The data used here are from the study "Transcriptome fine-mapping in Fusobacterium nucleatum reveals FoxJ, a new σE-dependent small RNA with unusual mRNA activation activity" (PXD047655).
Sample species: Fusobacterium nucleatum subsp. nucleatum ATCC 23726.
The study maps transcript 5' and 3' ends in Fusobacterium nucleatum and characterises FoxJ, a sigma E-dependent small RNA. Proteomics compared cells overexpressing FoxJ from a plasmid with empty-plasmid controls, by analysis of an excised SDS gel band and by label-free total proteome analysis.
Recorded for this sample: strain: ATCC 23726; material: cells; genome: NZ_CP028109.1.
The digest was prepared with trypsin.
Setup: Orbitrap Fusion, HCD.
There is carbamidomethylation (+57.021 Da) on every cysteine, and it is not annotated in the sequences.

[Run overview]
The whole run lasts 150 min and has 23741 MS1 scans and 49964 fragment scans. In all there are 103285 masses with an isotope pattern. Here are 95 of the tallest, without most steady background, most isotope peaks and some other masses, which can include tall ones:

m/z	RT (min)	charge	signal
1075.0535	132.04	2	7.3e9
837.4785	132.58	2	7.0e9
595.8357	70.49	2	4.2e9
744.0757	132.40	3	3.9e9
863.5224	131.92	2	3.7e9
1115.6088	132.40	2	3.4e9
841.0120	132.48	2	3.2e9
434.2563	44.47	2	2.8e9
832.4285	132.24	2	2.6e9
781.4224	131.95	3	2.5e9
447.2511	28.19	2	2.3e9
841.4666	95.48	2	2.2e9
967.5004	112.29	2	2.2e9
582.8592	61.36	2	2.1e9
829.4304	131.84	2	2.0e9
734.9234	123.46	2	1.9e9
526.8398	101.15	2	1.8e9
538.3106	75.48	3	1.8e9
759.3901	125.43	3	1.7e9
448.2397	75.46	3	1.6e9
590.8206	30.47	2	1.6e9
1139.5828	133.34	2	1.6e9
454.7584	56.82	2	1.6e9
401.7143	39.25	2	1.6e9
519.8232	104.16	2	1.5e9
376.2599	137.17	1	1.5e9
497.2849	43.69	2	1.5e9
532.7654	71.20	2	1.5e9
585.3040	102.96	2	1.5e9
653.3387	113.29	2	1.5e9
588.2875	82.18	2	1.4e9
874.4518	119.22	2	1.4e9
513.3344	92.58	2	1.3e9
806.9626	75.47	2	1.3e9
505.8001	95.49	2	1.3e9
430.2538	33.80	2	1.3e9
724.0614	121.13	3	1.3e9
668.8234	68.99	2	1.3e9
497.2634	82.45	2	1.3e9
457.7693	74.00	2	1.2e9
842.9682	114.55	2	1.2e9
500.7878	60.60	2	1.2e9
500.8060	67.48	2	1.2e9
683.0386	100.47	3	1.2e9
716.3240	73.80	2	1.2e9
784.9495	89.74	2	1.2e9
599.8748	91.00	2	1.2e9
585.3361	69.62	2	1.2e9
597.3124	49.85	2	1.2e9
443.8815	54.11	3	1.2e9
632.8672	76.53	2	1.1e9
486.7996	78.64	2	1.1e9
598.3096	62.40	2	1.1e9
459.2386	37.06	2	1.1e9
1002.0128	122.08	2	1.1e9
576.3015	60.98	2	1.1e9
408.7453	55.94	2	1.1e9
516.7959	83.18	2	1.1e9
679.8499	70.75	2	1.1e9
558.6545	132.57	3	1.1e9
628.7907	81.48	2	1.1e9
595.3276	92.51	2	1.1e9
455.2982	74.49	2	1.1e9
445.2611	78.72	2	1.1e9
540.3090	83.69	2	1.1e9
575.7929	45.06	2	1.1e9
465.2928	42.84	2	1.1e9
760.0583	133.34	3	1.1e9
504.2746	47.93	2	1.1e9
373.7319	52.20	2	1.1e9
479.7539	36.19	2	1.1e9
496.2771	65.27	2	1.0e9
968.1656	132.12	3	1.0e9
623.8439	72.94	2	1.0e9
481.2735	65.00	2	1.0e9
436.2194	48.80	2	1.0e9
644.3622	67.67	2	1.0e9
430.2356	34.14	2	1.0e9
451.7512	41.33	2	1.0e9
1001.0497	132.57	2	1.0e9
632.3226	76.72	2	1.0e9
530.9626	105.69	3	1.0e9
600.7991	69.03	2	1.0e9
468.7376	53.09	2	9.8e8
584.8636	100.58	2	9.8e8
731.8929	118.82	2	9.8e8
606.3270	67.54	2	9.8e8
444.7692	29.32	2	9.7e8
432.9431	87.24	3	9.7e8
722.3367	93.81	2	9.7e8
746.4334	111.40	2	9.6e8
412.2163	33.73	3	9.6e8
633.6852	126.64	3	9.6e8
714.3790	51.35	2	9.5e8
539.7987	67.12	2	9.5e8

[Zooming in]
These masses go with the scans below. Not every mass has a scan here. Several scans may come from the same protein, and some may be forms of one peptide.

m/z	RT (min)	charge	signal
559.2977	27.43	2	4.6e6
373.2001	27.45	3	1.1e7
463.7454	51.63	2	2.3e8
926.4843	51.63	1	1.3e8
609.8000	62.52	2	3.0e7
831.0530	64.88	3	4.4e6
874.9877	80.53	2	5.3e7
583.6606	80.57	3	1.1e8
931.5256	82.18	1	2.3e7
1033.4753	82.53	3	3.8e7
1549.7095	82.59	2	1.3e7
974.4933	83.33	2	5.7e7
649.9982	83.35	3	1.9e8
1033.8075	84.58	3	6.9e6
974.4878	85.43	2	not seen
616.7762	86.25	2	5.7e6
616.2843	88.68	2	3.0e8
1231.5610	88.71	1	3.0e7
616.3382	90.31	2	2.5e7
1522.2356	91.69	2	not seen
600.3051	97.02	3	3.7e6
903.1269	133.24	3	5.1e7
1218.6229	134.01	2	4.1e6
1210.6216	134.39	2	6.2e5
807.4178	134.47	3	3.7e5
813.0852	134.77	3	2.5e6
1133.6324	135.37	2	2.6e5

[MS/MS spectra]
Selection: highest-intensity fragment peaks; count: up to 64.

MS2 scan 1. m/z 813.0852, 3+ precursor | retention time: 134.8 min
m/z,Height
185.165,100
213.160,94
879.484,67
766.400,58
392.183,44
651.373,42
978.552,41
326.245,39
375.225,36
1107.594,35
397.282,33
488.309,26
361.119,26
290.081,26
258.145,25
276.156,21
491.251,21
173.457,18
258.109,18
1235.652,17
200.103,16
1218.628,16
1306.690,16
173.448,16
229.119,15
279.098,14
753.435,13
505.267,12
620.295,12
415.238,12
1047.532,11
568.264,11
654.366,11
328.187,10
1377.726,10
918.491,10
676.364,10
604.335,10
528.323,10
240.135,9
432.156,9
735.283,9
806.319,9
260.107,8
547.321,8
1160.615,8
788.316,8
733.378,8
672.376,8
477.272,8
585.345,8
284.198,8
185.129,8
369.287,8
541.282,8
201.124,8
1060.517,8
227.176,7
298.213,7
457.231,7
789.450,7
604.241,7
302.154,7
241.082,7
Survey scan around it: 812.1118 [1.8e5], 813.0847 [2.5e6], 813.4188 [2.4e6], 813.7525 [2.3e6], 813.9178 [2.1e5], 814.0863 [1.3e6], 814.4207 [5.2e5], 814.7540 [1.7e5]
Leading candidate: DGFVM(ox)GEGAGILILEELESALTR with an M+1 precursor, likely; VIIAMGSVCEAAQEVIDYLVEK, long shot
The fragments do not clearly separate these candidates.
Source protein: 3-oxoacyl-[acyl-carrier-protein] synthase 2 (fabF, D5RC74), if the peptide is right
Ion assignments (best match):
y5	547.321
y6	676.364
y7	789.450
y8	918.491
y9	1047.532
y10	1160.615
precursor^2	1218.628

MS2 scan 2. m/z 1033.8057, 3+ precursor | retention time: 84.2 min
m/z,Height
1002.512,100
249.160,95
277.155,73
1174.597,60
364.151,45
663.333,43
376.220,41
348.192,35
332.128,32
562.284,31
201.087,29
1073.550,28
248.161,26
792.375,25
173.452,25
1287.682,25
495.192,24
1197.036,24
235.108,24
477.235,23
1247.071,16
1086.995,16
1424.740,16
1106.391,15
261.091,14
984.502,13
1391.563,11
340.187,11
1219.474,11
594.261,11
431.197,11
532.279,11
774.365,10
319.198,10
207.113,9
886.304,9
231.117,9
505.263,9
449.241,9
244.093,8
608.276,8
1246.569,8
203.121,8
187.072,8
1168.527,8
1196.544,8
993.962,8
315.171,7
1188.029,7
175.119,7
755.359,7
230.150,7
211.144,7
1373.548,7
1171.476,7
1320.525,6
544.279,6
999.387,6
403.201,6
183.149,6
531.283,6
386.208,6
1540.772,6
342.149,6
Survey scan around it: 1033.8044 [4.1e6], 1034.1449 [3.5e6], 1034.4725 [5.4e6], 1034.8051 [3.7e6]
Leading candidate: IYAEMVGYGETCDAN(deam)HITAPIETGEGATK, very likely
Source protein: 3-oxoacyl-[acyl-carrier-protein] synthase 2 (fabF, D5RC74)
Ion assignments:
y2	248.161
y3	319.198
y4	376.220
y5	505.263
y6	562.284
y7	663.333
y8	792.375
y10	1002.512
y11	1073.550
y12	1174.597
y13	1287.682
y14	1424.740
y19^2	993.962
y21^2	1086.995
y22^2	1168.527
y23^2	1197.036
y24^2	1246.569
b2	277.155
b3	348.192
b4	477.235
b5	608.276
y2-18	230.150
y6-18	544.279
y8-18	774.365
y10-18	984.502
y23-18^2	1188.029
a2	249.160
a4	449.241
internal PI-28	183.149
internal GE	187.072
internal AE	201.087
internal MV-28	203.121
internal YA-28	207.113
internal PI	211.144
internal MV	231.117
internal YA	235.108
internal GEG	244.093
internal EM	261.091
internal AEM	332.128
internal PIE	340.187
internal YAE	364.151
internal AEMV	431.197
internal YAEM	495.192
y24^2 isotope	1247.071

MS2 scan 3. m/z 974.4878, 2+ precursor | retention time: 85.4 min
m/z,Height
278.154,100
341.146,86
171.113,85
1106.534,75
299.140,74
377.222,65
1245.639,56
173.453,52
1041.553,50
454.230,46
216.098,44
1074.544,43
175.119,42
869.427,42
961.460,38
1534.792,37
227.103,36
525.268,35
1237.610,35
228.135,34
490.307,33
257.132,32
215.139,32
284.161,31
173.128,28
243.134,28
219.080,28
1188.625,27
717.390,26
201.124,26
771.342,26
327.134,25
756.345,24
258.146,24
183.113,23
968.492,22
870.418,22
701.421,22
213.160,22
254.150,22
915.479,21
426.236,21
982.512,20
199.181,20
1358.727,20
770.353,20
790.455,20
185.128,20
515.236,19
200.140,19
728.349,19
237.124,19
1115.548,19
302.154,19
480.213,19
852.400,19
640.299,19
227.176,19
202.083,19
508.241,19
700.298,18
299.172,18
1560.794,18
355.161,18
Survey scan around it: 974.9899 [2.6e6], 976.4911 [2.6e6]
Leading candidate: VAMSNSLGFGGHNSVIVMK, very likely
Source protein: 3-oxoacyl-[acyl-carrier-protein] synthase 2 (fabF, D5RC74)
Ion assignments:
y2	278.154
y3	377.222
y4	490.307
y7	790.455
y10	1041.553
y11	1188.625
y12	1245.639
y13	1358.727
b2	171.113
b3	302.154
internal SLG	258.146

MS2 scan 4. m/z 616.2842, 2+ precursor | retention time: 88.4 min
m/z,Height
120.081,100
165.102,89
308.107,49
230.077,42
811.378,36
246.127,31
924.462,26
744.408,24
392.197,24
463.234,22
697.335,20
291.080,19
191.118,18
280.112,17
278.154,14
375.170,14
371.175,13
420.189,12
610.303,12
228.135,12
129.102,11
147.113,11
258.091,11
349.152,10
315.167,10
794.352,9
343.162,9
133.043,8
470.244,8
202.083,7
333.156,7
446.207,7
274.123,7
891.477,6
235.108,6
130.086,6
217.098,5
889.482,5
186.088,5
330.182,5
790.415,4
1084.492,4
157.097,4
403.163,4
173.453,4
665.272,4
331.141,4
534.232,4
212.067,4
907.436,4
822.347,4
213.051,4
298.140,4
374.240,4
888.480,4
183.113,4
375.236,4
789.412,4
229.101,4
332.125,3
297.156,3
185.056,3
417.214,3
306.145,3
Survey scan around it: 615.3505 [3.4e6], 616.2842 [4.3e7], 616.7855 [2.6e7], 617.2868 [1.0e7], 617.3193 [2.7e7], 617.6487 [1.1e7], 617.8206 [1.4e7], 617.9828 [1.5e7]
Leading candidate: FCINSFANMK, near certain
Source protein: 3-oxoacyl-[acyl-carrier-protein] synthase 2 (fabF, D5RC74)
Ion assignments:
y1	147.113
y2	278.154
y3	392.197
y4	463.234
y5	610.303
y6	697.335
y7	811.378
y8	924.462
y9	1084.492
b2	308.107
y1-18	129.102
y1-17	130.086
y3-17	375.170
y4-17	446.207
y7-17	794.352
y8-17	907.436
y9-17^2	534.232
a2	280.112
internal AN	186.088
internal NS	202.083
internal SF-18	217.098
internal IN	228.135
internal SF	235.108
internal CI-28	246.127
internal CI	274.123
internal INS-18	297.156
internal SFA	306.145
internal INS	315.167
internal NSF-18	331.141
internal FAN	333.156
internal NSF	349.152
internal NSFA	420.189
immonium F	120.081
immonium C(cam)	133.043

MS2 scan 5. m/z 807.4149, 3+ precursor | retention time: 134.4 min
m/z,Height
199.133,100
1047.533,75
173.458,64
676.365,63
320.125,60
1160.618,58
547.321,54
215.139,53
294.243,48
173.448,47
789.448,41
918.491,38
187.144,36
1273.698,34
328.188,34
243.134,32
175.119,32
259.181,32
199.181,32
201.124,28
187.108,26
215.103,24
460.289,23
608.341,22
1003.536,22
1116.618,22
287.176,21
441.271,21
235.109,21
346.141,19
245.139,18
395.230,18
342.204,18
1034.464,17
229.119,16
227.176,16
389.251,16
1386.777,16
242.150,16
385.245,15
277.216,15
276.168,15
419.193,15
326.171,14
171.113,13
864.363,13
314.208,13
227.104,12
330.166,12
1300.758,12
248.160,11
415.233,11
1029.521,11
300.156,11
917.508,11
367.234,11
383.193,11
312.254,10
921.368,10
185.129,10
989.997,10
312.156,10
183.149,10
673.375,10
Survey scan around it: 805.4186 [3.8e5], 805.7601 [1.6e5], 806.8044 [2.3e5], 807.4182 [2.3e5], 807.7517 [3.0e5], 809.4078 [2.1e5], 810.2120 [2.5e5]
Leading candidate: DGFVMGEGAGILILEELESALTR, near certain
Source protein: 3-oxoacyl-[acyl-carrier-protein] synthase 2 (fabF, D5RC74)
Ion assignments:
y1	175.119
y2	276.168
y3	389.251
y4	460.289
y5	547.321
y6	676.365
y7	789.448
y7^2	395.230
y8	918.491
y9	1047.533
y10	1160.618
y11	1273.698
y12	1386.777
b3	320.125
b4	419.193
b9	864.363
b11	1034.464
y9-18	1029.521
internal AGI	242.150
internal LES-18	312.156
internal LES	330.166

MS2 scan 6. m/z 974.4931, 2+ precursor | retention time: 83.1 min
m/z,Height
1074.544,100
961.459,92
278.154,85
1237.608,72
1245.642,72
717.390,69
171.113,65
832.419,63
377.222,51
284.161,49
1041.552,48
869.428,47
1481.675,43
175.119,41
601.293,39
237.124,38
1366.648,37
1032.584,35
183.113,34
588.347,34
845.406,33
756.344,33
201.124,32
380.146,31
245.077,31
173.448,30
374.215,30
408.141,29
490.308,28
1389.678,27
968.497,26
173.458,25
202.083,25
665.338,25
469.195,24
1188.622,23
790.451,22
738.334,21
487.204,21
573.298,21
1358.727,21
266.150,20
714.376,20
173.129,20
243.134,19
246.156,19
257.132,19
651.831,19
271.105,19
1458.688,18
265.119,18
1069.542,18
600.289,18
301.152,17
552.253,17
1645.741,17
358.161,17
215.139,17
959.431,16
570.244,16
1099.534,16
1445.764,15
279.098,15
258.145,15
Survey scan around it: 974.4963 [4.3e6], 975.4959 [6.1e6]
Same precursor as scan 3, but 2 min earlier. Shared peaks include scan 3's y2, y3, y4, y7, y10, y11, y12 and y13.
Leading candidate: VAMSNSLGFGGHNSVIVMK, near certain
Source protein: 3-oxoacyl-[acyl-carrier-protein] synthase 2 (fabF, D5RC74)
Ion assignments:
y2	278.154
y3	377.222
y4	490.308
y7	790.451
y10	1041.552
y11	1188.622
y12	1245.642
y13	1358.727
y14	1445.764
b2	171.113
b15	1458.688
y14-18^2	714.376
internal SLG	258.145
internal NSV	301.152
Likely interfering peptide: VTTYDEYLEDETIQAR/2 at m/z 973.46, with y1 175.119, b2 201.124, y2 246.156, y3 374.215, y5 588.347, y6 717.390, y7 832.419, y8 961.459, y9 1074.544, y10 1237.608, y11 1366.648, y12 1481.675

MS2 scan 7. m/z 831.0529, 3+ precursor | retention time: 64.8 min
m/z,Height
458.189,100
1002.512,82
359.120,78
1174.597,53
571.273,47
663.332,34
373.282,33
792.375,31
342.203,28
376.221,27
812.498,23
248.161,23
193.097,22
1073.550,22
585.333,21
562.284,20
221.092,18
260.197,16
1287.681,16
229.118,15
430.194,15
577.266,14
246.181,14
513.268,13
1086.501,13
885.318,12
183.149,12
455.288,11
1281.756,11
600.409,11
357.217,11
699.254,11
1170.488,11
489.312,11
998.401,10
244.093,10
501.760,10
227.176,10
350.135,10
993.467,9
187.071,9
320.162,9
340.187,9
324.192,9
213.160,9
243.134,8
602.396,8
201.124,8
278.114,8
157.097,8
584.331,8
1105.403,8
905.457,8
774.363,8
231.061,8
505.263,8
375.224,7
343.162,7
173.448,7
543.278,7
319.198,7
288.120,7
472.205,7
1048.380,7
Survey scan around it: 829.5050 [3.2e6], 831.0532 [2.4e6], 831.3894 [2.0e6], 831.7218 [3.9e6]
Compared with scan 2, this peptide measures about 608.26 Da lighter. Recurring here: that scan's y5, y6, y7, y8, y10, y11, y12 and y13.
Leading candidate: VGYGETCDANHITAPIETGEGATK, near certain
Source protein: 3-oxoacyl-[acyl-carrier-protein] synthase 2 (fabF, D5RC74)
Ion assignments:
y2	248.161
y3	319.198
y4	376.221
y5	505.263
y6	562.284
y7	663.332
y8	792.375
y9	905.457
y10	1002.512
y10^2	501.760
y11	1073.550
y12	1174.597
y13	1287.681
y19^2	993.467
y21^2	1086.501
b2	157.097
b3	320.162
y8-18	774.363
internal GEG	244.093
internal GYG	278.114
internal GET	288.120
internal PIE	340.187
internal YGE	350.135

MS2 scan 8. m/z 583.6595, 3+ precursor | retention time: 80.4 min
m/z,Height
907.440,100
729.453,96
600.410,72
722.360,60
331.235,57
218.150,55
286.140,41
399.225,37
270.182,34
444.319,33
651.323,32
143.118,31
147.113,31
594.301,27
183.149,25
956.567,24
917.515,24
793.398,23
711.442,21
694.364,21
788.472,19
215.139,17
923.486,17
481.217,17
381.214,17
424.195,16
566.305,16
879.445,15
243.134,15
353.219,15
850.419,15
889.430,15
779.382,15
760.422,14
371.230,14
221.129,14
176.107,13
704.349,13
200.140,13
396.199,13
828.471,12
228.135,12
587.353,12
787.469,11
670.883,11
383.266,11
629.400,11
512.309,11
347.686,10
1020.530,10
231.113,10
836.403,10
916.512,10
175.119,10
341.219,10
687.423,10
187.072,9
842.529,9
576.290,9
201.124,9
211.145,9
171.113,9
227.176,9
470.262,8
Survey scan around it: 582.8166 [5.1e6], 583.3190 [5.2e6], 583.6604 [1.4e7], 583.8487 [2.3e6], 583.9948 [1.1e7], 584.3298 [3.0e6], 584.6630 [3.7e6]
Leading candidate: GATGHGLGAAGGIEGVIIAK, near certain
Source protein: 3-oxoacyl-[acyl-carrier-protein] synthase 2 (fabF, D5RC74)
Ion assignments:
y1	147.113
y2	218.150
y3	331.235
y4	444.319
y6	600.410
y7	729.453
y8	842.529
b5	424.195
b6	481.217
b7	594.301
b8	651.323
b9	722.360
b10	793.398
b11	850.419
b12	907.440
b13	1020.530
y2-18	200.140
y2-17	201.124
y7-18	711.442
b7-18	576.290
b9-18	704.349
b12-18	889.430
a5	396.199
a7	566.305
a9	694.364
a12	879.445
internal GL-28	143.118
internal GL	171.113
internal EG	187.072
internal IE-28	215.139
internal II	227.176
internal GLG	228.135
internal IE	243.134
internal GVI	270.182
internal EGV	286.140
internal GVII	383.266
internal IEGV	399.225

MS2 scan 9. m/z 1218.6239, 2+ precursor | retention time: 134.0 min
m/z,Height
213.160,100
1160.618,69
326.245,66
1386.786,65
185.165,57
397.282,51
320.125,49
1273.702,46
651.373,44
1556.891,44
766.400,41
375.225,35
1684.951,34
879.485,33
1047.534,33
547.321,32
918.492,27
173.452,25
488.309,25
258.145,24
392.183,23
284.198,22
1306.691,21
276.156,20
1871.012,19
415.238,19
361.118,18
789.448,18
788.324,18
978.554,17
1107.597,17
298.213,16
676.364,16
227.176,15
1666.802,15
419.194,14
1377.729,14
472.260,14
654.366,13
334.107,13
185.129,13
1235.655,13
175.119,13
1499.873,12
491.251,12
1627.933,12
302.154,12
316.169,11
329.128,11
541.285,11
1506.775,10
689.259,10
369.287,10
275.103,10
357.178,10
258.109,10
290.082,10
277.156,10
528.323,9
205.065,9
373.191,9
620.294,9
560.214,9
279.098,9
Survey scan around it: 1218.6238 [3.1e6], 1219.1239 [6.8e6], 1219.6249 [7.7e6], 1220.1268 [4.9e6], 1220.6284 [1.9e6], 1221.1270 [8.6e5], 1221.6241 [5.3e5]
Against scan 5, this peptide measures about 16.01 Da heavier. The peaks in common include scan 5's y5, y6, y7, y8, y9, y10, y11 and y12.
Leading candidate: DGFVM(ox)GEGAGILILEELESALTR, near certain
Source protein: 3-oxoacyl-[acyl-carrier-protein] synthase 2 (fabF, D5RC74)
Ion assignments:
y1	175.119
y5	547.321
y6	676.364
y7	789.448
y8	918.492
y9	1047.534
y10	1160.618
y11	1273.702
y12	1386.786
y13	1499.873
y14	1556.891
y15	1627.933
y16	1684.951
y18	1871.012
b3	320.125
b4	419.194
internal EGA	258.109
internal GIL	284.198
internal M(ox)GE	334.107
internal GILI	397.282

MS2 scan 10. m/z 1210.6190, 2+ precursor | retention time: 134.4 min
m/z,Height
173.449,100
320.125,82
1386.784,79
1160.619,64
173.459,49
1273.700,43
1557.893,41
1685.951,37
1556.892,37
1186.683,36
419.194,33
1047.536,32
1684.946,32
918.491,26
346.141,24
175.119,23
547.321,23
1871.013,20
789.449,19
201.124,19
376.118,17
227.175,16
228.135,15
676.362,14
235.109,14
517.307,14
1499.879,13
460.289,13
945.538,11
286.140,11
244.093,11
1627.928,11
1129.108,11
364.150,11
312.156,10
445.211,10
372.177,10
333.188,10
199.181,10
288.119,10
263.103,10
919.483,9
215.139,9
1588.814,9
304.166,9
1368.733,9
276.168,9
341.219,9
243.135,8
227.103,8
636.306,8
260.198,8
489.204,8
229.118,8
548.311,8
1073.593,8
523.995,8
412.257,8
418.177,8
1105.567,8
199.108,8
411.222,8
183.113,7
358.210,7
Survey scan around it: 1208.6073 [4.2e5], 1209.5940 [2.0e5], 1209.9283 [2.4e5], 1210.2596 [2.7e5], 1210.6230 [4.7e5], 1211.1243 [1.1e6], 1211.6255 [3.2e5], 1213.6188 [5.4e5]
The same neutral mass as scan 5, at another charge and at about the same time. Shared peaks include that scan's y5, y6, y7, y8, y9, y10, y11 and y12.
Leading candidate: DGFVMGEGAGILILEELESALTR, near certain
Source protein: 3-oxoacyl-[acyl-carrier-protein] synthase 2 (fabF, D5RC74)
Ion assignments:
y1	175.119
y2	276.168
y4	460.289
y5	547.321
y6	676.362
y7	789.449
y8	918.491
y9	1047.536
y10	1160.619
y11	1273.700
y12	1386.784
y13	1499.879
y14	1556.892
y15	1627.928
y16	1684.946
y18	1871.013
b3	320.125
b4	419.194
internal IL-28	199.181
internal LT	215.139
internal IL	227.175
internal LE	243.135
internal GEG	244.093
internal ESA	288.119
internal GFV	304.166
internal LEE	372.177
y14 isotope	1557.893
y16 isotope	1685.951

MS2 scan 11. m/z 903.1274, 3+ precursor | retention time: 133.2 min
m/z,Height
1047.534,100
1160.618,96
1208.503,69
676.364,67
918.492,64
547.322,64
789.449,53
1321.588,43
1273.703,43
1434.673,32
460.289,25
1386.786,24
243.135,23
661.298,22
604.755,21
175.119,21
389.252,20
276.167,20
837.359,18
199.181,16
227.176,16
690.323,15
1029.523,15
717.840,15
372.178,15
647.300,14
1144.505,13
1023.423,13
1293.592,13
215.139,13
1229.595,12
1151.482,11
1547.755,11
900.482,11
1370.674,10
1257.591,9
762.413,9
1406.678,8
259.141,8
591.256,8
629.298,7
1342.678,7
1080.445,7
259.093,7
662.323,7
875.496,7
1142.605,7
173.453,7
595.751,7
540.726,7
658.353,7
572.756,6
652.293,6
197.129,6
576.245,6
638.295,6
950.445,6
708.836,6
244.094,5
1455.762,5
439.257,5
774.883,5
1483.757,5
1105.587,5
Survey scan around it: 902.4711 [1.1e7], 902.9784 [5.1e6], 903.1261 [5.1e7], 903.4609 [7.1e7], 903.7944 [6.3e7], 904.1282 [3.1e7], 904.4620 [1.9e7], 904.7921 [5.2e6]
Compared with scan 9, the neutral mass is about 271.13 Da heavier. Shared peaks include that scan's y5, y6, y7, y8, y9, y10, y11 and y12. Moved by the same mass: that scan's b3 to 591.256 (b5 here), b4 to 690.323 (b6 here).
Leading candidate: DRDGFVM(ox)GEGAGILILEELESALTR, near certain
Source protein: 3-oxoacyl-[acyl-carrier-protein] synthase 2 (fabF, D5RC74)
Ion assignments:
y1	175.119
y2	276.167
y3	389.252
y4	460.289
y5	547.322
y6	676.364
y7	789.449
y8	918.492
y9	1047.534
y10	1160.618
y11	1273.703
y12	1386.786
b5	591.256
b6	690.323
b7	837.359
b9	1023.423
b10	1080.445
b10^2	540.726
b11	1151.482
b11^2	576.245
b12	1208.503
b12^2	604.755
b13	1321.588
b13^2	661.298
b14	1434.673
b14^2	717.840
b15	1547.755
y2-17	259.141
y6-18	658.353
y8-18	900.482
y9-18	1029.523
y10-18	1142.605
b12-64	1144.505
b12-18^2	595.751
b13-64	1257.591
b13-18^2	652.293
b14-64	1370.674
b14-18^2	708.836
b15-64	1483.757
a6	662.323
a13	1293.592
a14	1406.678
internal LT-18	197.129
internal IL-28	199.181
internal LT	215.139
internal IL	227.176
internal LE	243.135
internal GEG	244.094
internal EE	259.093
internal LEE	372.178

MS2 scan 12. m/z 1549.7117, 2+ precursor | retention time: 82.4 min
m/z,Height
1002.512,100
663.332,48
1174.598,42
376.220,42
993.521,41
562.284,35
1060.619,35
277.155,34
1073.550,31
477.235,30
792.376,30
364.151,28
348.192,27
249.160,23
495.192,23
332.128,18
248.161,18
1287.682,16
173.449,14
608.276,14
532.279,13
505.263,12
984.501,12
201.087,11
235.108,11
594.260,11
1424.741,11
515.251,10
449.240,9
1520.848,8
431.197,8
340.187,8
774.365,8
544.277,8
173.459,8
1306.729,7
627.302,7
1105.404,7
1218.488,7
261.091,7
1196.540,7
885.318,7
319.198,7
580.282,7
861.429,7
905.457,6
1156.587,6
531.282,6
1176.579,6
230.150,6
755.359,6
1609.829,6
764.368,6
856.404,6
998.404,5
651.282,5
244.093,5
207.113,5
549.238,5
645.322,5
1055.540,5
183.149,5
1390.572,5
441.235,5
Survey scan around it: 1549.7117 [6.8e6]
Relative to scan 2, the neutral mass is about 0.99 Da lighter. The peaks in common include scan 2's y6, y7, y8, y10, y11, y12, y13 and y14. Moved by the same mass, divided by the ion's charge: that scan's y23^2 to 1196.540.
Leading candidate: IYAEMVGYGETCDANHITAPIETGEGATK, near certain
Source protein: 3-oxoacyl-[acyl-carrier-protein] synthase 2 (fabF, D5RC74)
Ion assignments:
y2	248.161
y3	319.198
y4	376.220
y5	505.263
y6	562.284
y7	663.332
y8	792.376
y9	905.457
y10	1002.512
y11	1073.550
y12	1174.598
y13	1287.682
y14	1424.741
y16	1609.829
y23^2	1196.540
b2	277.155
b3	348.192
b4	477.235
b5	608.276
b7	764.368
y2-18	230.150
y6-18	544.277
y7-18	645.322
y8-18	774.365
y10-18	984.501
y11-18	1055.540
y12-18	1156.587
a2	249.160
a4	449.240
a5	580.282
internal AE	201.087
internal YA-28	207.113
internal YA	235.108
internal GEG	244.093
internal EM	261.091
internal AEM	332.128
internal PIE	340.187
internal YAE	364.151
internal AEMV	431.197
internal PIET	441.235
internal YAEM	495.192
internal PIETGE	627.302

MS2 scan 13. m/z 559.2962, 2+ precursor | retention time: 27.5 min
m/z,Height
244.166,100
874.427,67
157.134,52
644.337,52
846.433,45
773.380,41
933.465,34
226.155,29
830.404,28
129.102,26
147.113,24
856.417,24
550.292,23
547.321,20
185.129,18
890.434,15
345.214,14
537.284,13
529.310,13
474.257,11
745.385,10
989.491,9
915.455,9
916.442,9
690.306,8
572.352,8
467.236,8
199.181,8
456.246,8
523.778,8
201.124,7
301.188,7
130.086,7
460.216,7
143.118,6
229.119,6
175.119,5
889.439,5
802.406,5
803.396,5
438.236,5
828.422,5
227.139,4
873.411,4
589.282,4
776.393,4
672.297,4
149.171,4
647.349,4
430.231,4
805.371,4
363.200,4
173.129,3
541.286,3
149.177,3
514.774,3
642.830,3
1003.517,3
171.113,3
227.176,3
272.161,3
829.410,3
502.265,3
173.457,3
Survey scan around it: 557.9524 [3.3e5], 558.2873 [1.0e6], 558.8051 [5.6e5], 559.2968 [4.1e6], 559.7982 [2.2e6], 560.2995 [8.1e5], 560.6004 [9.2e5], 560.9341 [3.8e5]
Leading candidate: ALSTRN(deam)ETPK, near certain
Source protein: 3-oxoacyl-[acyl-carrier-protein] synthase 2 (fabF, D5RC74)
Ion assignments:
y1	147.113
y2	244.166
y3	345.214
y4	474.257
y5	589.282
y6	745.385
y7	846.433
y8	933.465
y8^2	467.236
y9^2	523.778
b2	185.129
b3	272.161
b5	529.310
b6	644.337
b7	773.380
b8	874.427
y1-18	129.102
y1-17	130.086
y2-18	226.155
y2-17	227.139
y4-18	456.246
y7-18	828.422
y7-17	829.410
y8-18	915.455
y8-17	916.442
y9-18^2	514.774
b8-18	856.417
a2	157.134
precursor-18^2	550.292
internal LS-28	173.129
internal LS	201.124
internal STRN(deam)	460.216

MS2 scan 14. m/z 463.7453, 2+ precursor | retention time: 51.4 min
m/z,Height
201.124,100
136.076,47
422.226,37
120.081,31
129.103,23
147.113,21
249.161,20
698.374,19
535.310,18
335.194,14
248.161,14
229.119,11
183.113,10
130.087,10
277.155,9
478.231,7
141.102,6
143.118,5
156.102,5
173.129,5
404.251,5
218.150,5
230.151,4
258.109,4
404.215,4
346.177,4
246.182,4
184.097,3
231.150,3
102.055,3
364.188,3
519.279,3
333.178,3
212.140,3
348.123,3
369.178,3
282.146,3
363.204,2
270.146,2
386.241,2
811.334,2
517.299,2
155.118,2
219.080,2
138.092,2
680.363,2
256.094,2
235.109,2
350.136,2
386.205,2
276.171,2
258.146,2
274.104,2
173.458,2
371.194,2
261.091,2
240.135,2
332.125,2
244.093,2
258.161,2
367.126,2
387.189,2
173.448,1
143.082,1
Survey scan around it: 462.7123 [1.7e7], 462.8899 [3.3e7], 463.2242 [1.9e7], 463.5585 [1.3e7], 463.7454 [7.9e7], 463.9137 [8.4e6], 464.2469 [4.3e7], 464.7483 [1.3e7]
Leading candidate: DLYISSTK, near certain
Source protein: 3-oxoacyl-[acyl-carrier-protein] synthase 2 (fabF, D5RC74)
Ion assignments:
y1	147.113
y2	248.161
y3	335.194
y4	422.226
y5	535.310
y6	698.374
b2	229.119
y1-18	129.103
y1-17	130.087
y2-18	230.151
y4-18	404.215
y5-18	517.299
y6-18	680.363
a2	201.124
a3	364.188
internal LY-28	249.161
internal LY	277.155
immonium Y	136.076

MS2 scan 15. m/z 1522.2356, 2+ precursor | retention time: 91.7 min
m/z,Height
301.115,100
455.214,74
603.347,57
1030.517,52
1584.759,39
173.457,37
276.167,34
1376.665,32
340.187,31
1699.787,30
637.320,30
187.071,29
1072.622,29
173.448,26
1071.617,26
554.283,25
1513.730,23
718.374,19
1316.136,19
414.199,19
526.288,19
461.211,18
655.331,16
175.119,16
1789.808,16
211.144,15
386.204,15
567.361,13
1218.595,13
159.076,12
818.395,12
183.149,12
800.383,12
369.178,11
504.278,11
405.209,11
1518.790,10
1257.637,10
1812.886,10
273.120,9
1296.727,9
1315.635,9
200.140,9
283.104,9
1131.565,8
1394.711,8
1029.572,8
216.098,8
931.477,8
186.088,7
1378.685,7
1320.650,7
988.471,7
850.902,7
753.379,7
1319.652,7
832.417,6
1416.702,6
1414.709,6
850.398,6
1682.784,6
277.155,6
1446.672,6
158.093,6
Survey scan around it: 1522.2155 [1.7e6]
Leading candidate: DANIPLEDVTYIN(deam)AHGTSTPTNDVVETR, near certain
Source protein: 3-oxoacyl-[acyl-carrier-protein] synthase 2 (fabF, D5RC74)
Ion assignments:
y1	175.119
y2	276.167
y3	405.209
y4	504.278
y5	603.347
y6	718.374
y7	832.417
y9	1030.517
y10	1131.565
y11	1218.595
y12	1319.652
y13	1376.665
y14	1513.730
y15	1584.759
y16	1699.787
y16^2	850.398
y17	1812.886
y18^2	988.471
y24^2	1315.635
b2	187.071
b3	301.115
b4	414.199
b7	753.379
y1-17	158.093
b3-18	283.104
a2	159.076
a3	273.120
a4	386.204
internal IP-28	183.149
internal AN	186.088
internal IP	211.144
internal TN	216.098
internal YI	277.155
internal PLE	340.187
internal PLED	455.214
internal PLEDV	554.283
internal PLEDVT	655.331
y16^2 isotope	850.902
y24^2 isotope	1316.136
y12 isotope	1320.650

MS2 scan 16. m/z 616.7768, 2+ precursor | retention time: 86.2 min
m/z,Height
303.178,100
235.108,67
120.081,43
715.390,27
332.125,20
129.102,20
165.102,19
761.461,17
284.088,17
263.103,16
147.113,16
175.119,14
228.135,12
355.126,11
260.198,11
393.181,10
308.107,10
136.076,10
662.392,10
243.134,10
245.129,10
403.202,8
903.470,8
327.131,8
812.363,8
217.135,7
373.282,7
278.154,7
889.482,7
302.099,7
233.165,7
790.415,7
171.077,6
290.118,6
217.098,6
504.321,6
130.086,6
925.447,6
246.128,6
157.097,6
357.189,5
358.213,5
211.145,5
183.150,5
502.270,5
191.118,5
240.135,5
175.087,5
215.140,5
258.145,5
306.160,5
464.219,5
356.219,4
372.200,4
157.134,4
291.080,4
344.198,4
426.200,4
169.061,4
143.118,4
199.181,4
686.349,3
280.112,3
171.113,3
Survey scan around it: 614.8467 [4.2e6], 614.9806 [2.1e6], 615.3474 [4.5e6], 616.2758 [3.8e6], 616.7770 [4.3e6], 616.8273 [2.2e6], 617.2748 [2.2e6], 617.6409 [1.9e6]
Compared with scan 4, the neutral mass is about 0.99 Da heavier. Shared peaks include scan 4's b2, y1 and y2. Shifted by that mass: scan 4's y3 to 393.181, y4 to 464.219, y7 to 812.363, y8 to 925.447.
Leading candidate: FCINSFAN(deam)MK, very likely
Source protein: 3-oxoacyl-[acyl-carrier-protein] synthase 2 (fabF, D5RC74)
Ion assignments:
y1	147.113
y2	278.154
y3	393.181
y4	464.219
y7	812.363
y8	925.447
b2	308.107
y1-18	129.102
y1-17	130.086
a2	280.112
immonium F	120.081

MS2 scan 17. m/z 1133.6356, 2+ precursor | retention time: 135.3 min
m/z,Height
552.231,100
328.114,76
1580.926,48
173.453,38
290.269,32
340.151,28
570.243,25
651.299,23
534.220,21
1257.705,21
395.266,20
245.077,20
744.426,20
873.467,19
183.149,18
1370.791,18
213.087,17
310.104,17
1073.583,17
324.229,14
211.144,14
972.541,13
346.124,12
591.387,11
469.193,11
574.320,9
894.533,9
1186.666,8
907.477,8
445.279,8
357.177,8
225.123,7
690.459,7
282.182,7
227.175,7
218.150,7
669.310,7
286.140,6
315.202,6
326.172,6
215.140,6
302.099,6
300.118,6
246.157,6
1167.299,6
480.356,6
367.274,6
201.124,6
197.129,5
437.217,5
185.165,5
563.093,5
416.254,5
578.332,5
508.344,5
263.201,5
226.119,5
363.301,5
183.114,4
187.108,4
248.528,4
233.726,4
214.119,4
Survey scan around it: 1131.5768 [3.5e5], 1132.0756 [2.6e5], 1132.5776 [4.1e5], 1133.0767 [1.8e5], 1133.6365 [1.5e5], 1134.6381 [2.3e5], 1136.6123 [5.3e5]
Leading candidate: QIDETVPIIALTVEGLENIAK, near certain
Source protein: Response regulator receiver domain protein (HMPREF0397_1619, D5REI4)
Ion assignments:
y2	218.150
y4	445.279
y5	574.320
y7	744.426
y8	873.467
y9	972.541
y10	1073.583
y11	1186.666
y12	1257.705
y13	1370.791
y15	1580.926
b3	357.177
y2-17	201.124
b2-17	225.123
b3-17	340.151
b4-17	469.193
b5-17	570.243
b6-17	669.310
internal VEG	286.140
internal PII	324.229
internal DET-18	328.114
internal DET	346.124
internal PIIA	395.266

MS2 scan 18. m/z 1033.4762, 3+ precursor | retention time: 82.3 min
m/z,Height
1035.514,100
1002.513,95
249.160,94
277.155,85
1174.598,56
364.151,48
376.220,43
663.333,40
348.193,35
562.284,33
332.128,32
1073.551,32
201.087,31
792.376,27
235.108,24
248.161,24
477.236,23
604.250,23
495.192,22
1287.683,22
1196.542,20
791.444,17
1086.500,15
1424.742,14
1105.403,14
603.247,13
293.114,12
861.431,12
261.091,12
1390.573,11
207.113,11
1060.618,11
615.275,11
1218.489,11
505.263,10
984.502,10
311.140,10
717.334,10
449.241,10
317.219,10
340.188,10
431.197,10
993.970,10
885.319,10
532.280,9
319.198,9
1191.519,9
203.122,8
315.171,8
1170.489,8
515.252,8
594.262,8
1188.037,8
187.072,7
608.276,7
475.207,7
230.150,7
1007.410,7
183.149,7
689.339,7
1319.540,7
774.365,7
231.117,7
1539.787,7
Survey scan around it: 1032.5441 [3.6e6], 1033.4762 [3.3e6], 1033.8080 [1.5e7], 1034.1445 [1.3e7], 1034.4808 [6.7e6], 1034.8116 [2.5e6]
Same neutral mass as scan 12, at another charge and at about the same time. The peaks in common include scan 12's y7, y8, y10, y11, y12, y13, y14 and y23^2.
Leading candidate: IYAEMVGYGETCDANHITAPIETGEGATK, near certain
Source protein: 3-oxoacyl-[acyl-carrier-protein] synthase 2 (fabF, D5RC74)
Ion assignments:
y2	248.161
y3	319.198
y4	376.220
y5	505.263
y6	562.284
y7	663.333
y8	792.376
y10	1002.513
y11	1073.551
y12	1174.598
y13	1287.683
y14	1424.742
y21^2	1086.500
y23^2	1196.542
b2	277.155
b3	348.193
b4	477.236
b5	608.276
y2-18	230.150
y8-18	774.365
y10-18	984.502
y23-17^2	1188.037
b6-18	689.339
a2	249.160
a4	449.241
internal GE	187.072
internal AE	201.087
internal MV-28	203.122
internal YA-28	207.113
internal MV	231.117
internal YA	235.108
internal EM	261.091
internal AEM	332.128
internal PIE	340.188
internal YAE	364.151
internal AEMV	431.197
internal YAEM	495.192

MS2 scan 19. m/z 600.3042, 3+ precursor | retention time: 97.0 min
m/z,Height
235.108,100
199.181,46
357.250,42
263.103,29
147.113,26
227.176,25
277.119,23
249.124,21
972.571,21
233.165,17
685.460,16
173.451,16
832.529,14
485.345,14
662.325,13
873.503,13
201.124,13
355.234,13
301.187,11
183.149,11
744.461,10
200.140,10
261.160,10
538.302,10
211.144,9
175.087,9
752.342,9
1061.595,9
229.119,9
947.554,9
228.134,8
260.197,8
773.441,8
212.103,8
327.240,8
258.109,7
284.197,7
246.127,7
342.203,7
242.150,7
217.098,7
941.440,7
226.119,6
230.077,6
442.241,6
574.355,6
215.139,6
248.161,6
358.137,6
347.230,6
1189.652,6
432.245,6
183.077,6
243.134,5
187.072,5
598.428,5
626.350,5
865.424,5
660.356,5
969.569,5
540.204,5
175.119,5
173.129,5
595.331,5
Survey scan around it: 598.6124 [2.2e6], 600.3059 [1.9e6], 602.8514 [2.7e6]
Leading candidate: DFFEAGANDFSIKPIK, near certain
Source protein: Response regulator receiver domain protein (HMPREF0397_1619, D5REI4)
Ion assignments:
y1	147.113
y2	260.197
y3	357.250
y4	485.345
y5	598.428
y6	685.460
y7	832.529
y8	947.554
y9	1061.595
y11	1189.652
y11^2	595.331
b2	263.103
a2	235.108
internal EAG	258.109
internal GAND	358.137

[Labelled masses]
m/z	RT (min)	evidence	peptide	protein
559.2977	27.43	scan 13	ALSTRN(deam)ETPK	fabF
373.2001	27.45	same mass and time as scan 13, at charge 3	ALSTRN(deam)ETPK	fabF
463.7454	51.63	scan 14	DLYISSTK	fabF
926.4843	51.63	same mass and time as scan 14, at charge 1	DLYISSTK	fabF
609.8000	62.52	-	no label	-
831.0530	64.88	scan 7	VGYGETCDANHITAPIETGEGATK	fabF
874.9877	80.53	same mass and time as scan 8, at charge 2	GATGHGLGAAGGIEGVIIAK	fabF
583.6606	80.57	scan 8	GATGHGLGAAGGIEGVIIAK	fabF
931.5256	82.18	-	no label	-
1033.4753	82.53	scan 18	IYAEMVGYGETCDANHITAPIETGEGATK	fabF
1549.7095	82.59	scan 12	IYAEMVGYGETCDANHITAPIETGEGATK	fabF
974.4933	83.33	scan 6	VAMSNSLGFGGHNSVIVMK	fabF
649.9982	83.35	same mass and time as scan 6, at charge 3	VAMSNSLGFGGHNSVIVMK	fabF
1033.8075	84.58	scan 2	IYAEMVGYGETCDAN(deam)HITAPIETGEGATK	fabF
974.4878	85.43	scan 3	VAMSNSLGFGGHNSVIVMK	fabF
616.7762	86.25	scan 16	FCINSFAN(deam)MK	fabF
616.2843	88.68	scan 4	FCINSFANMK	fabF
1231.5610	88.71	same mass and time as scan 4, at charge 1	FCINSFANMK	fabF
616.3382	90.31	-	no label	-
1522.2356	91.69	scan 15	DANIPLEDVTYIN(deam)AHGTSTPTNDVVETR	fabF
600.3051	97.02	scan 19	DFFEAGANDFSIKPIK	Response regulator receiver domain protein (D5REI4)
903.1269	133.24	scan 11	DRDGFVM(ox)GEGAGILILEELESALTR	fabF
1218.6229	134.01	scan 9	DGFVM(ox)GEGAGILILEELESALTR	fabF
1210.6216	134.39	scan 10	DGFVMGEGAGILILEELESALTR	fabF
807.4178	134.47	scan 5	DGFVMGEGAGILILEELESALTR	fabF
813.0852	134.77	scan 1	DGFVM(ox)GEGAGILILEELESALTR with an M+1 precursor (uncertain)	fabF, if the peptide is right
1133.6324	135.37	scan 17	QIDETVPIIALTVEGLENIAK	Response regulator receiver domain protein (D5REI4)

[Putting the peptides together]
- Scans 2, 3, 4, 5, 6, 7, 8, 9, 10, 11, 12, 13, 14, 15, 16 and 18: 10 peptides of 3-oxoacyl-[acyl-carrier-protein] synthase 2 (fabF, D5RC74). These scans cover residues 197-216, 225-249, 253-281, 289-316, 328-355 and 391-409 of its 413 residues. Scan 1 may belong here too.
- Scans 17 and 19: 2 peptides of Response regulator receiver domain protein (HMPREF0397_1619, D5REI4). These scans cover residues 70-106 of its 204 residues.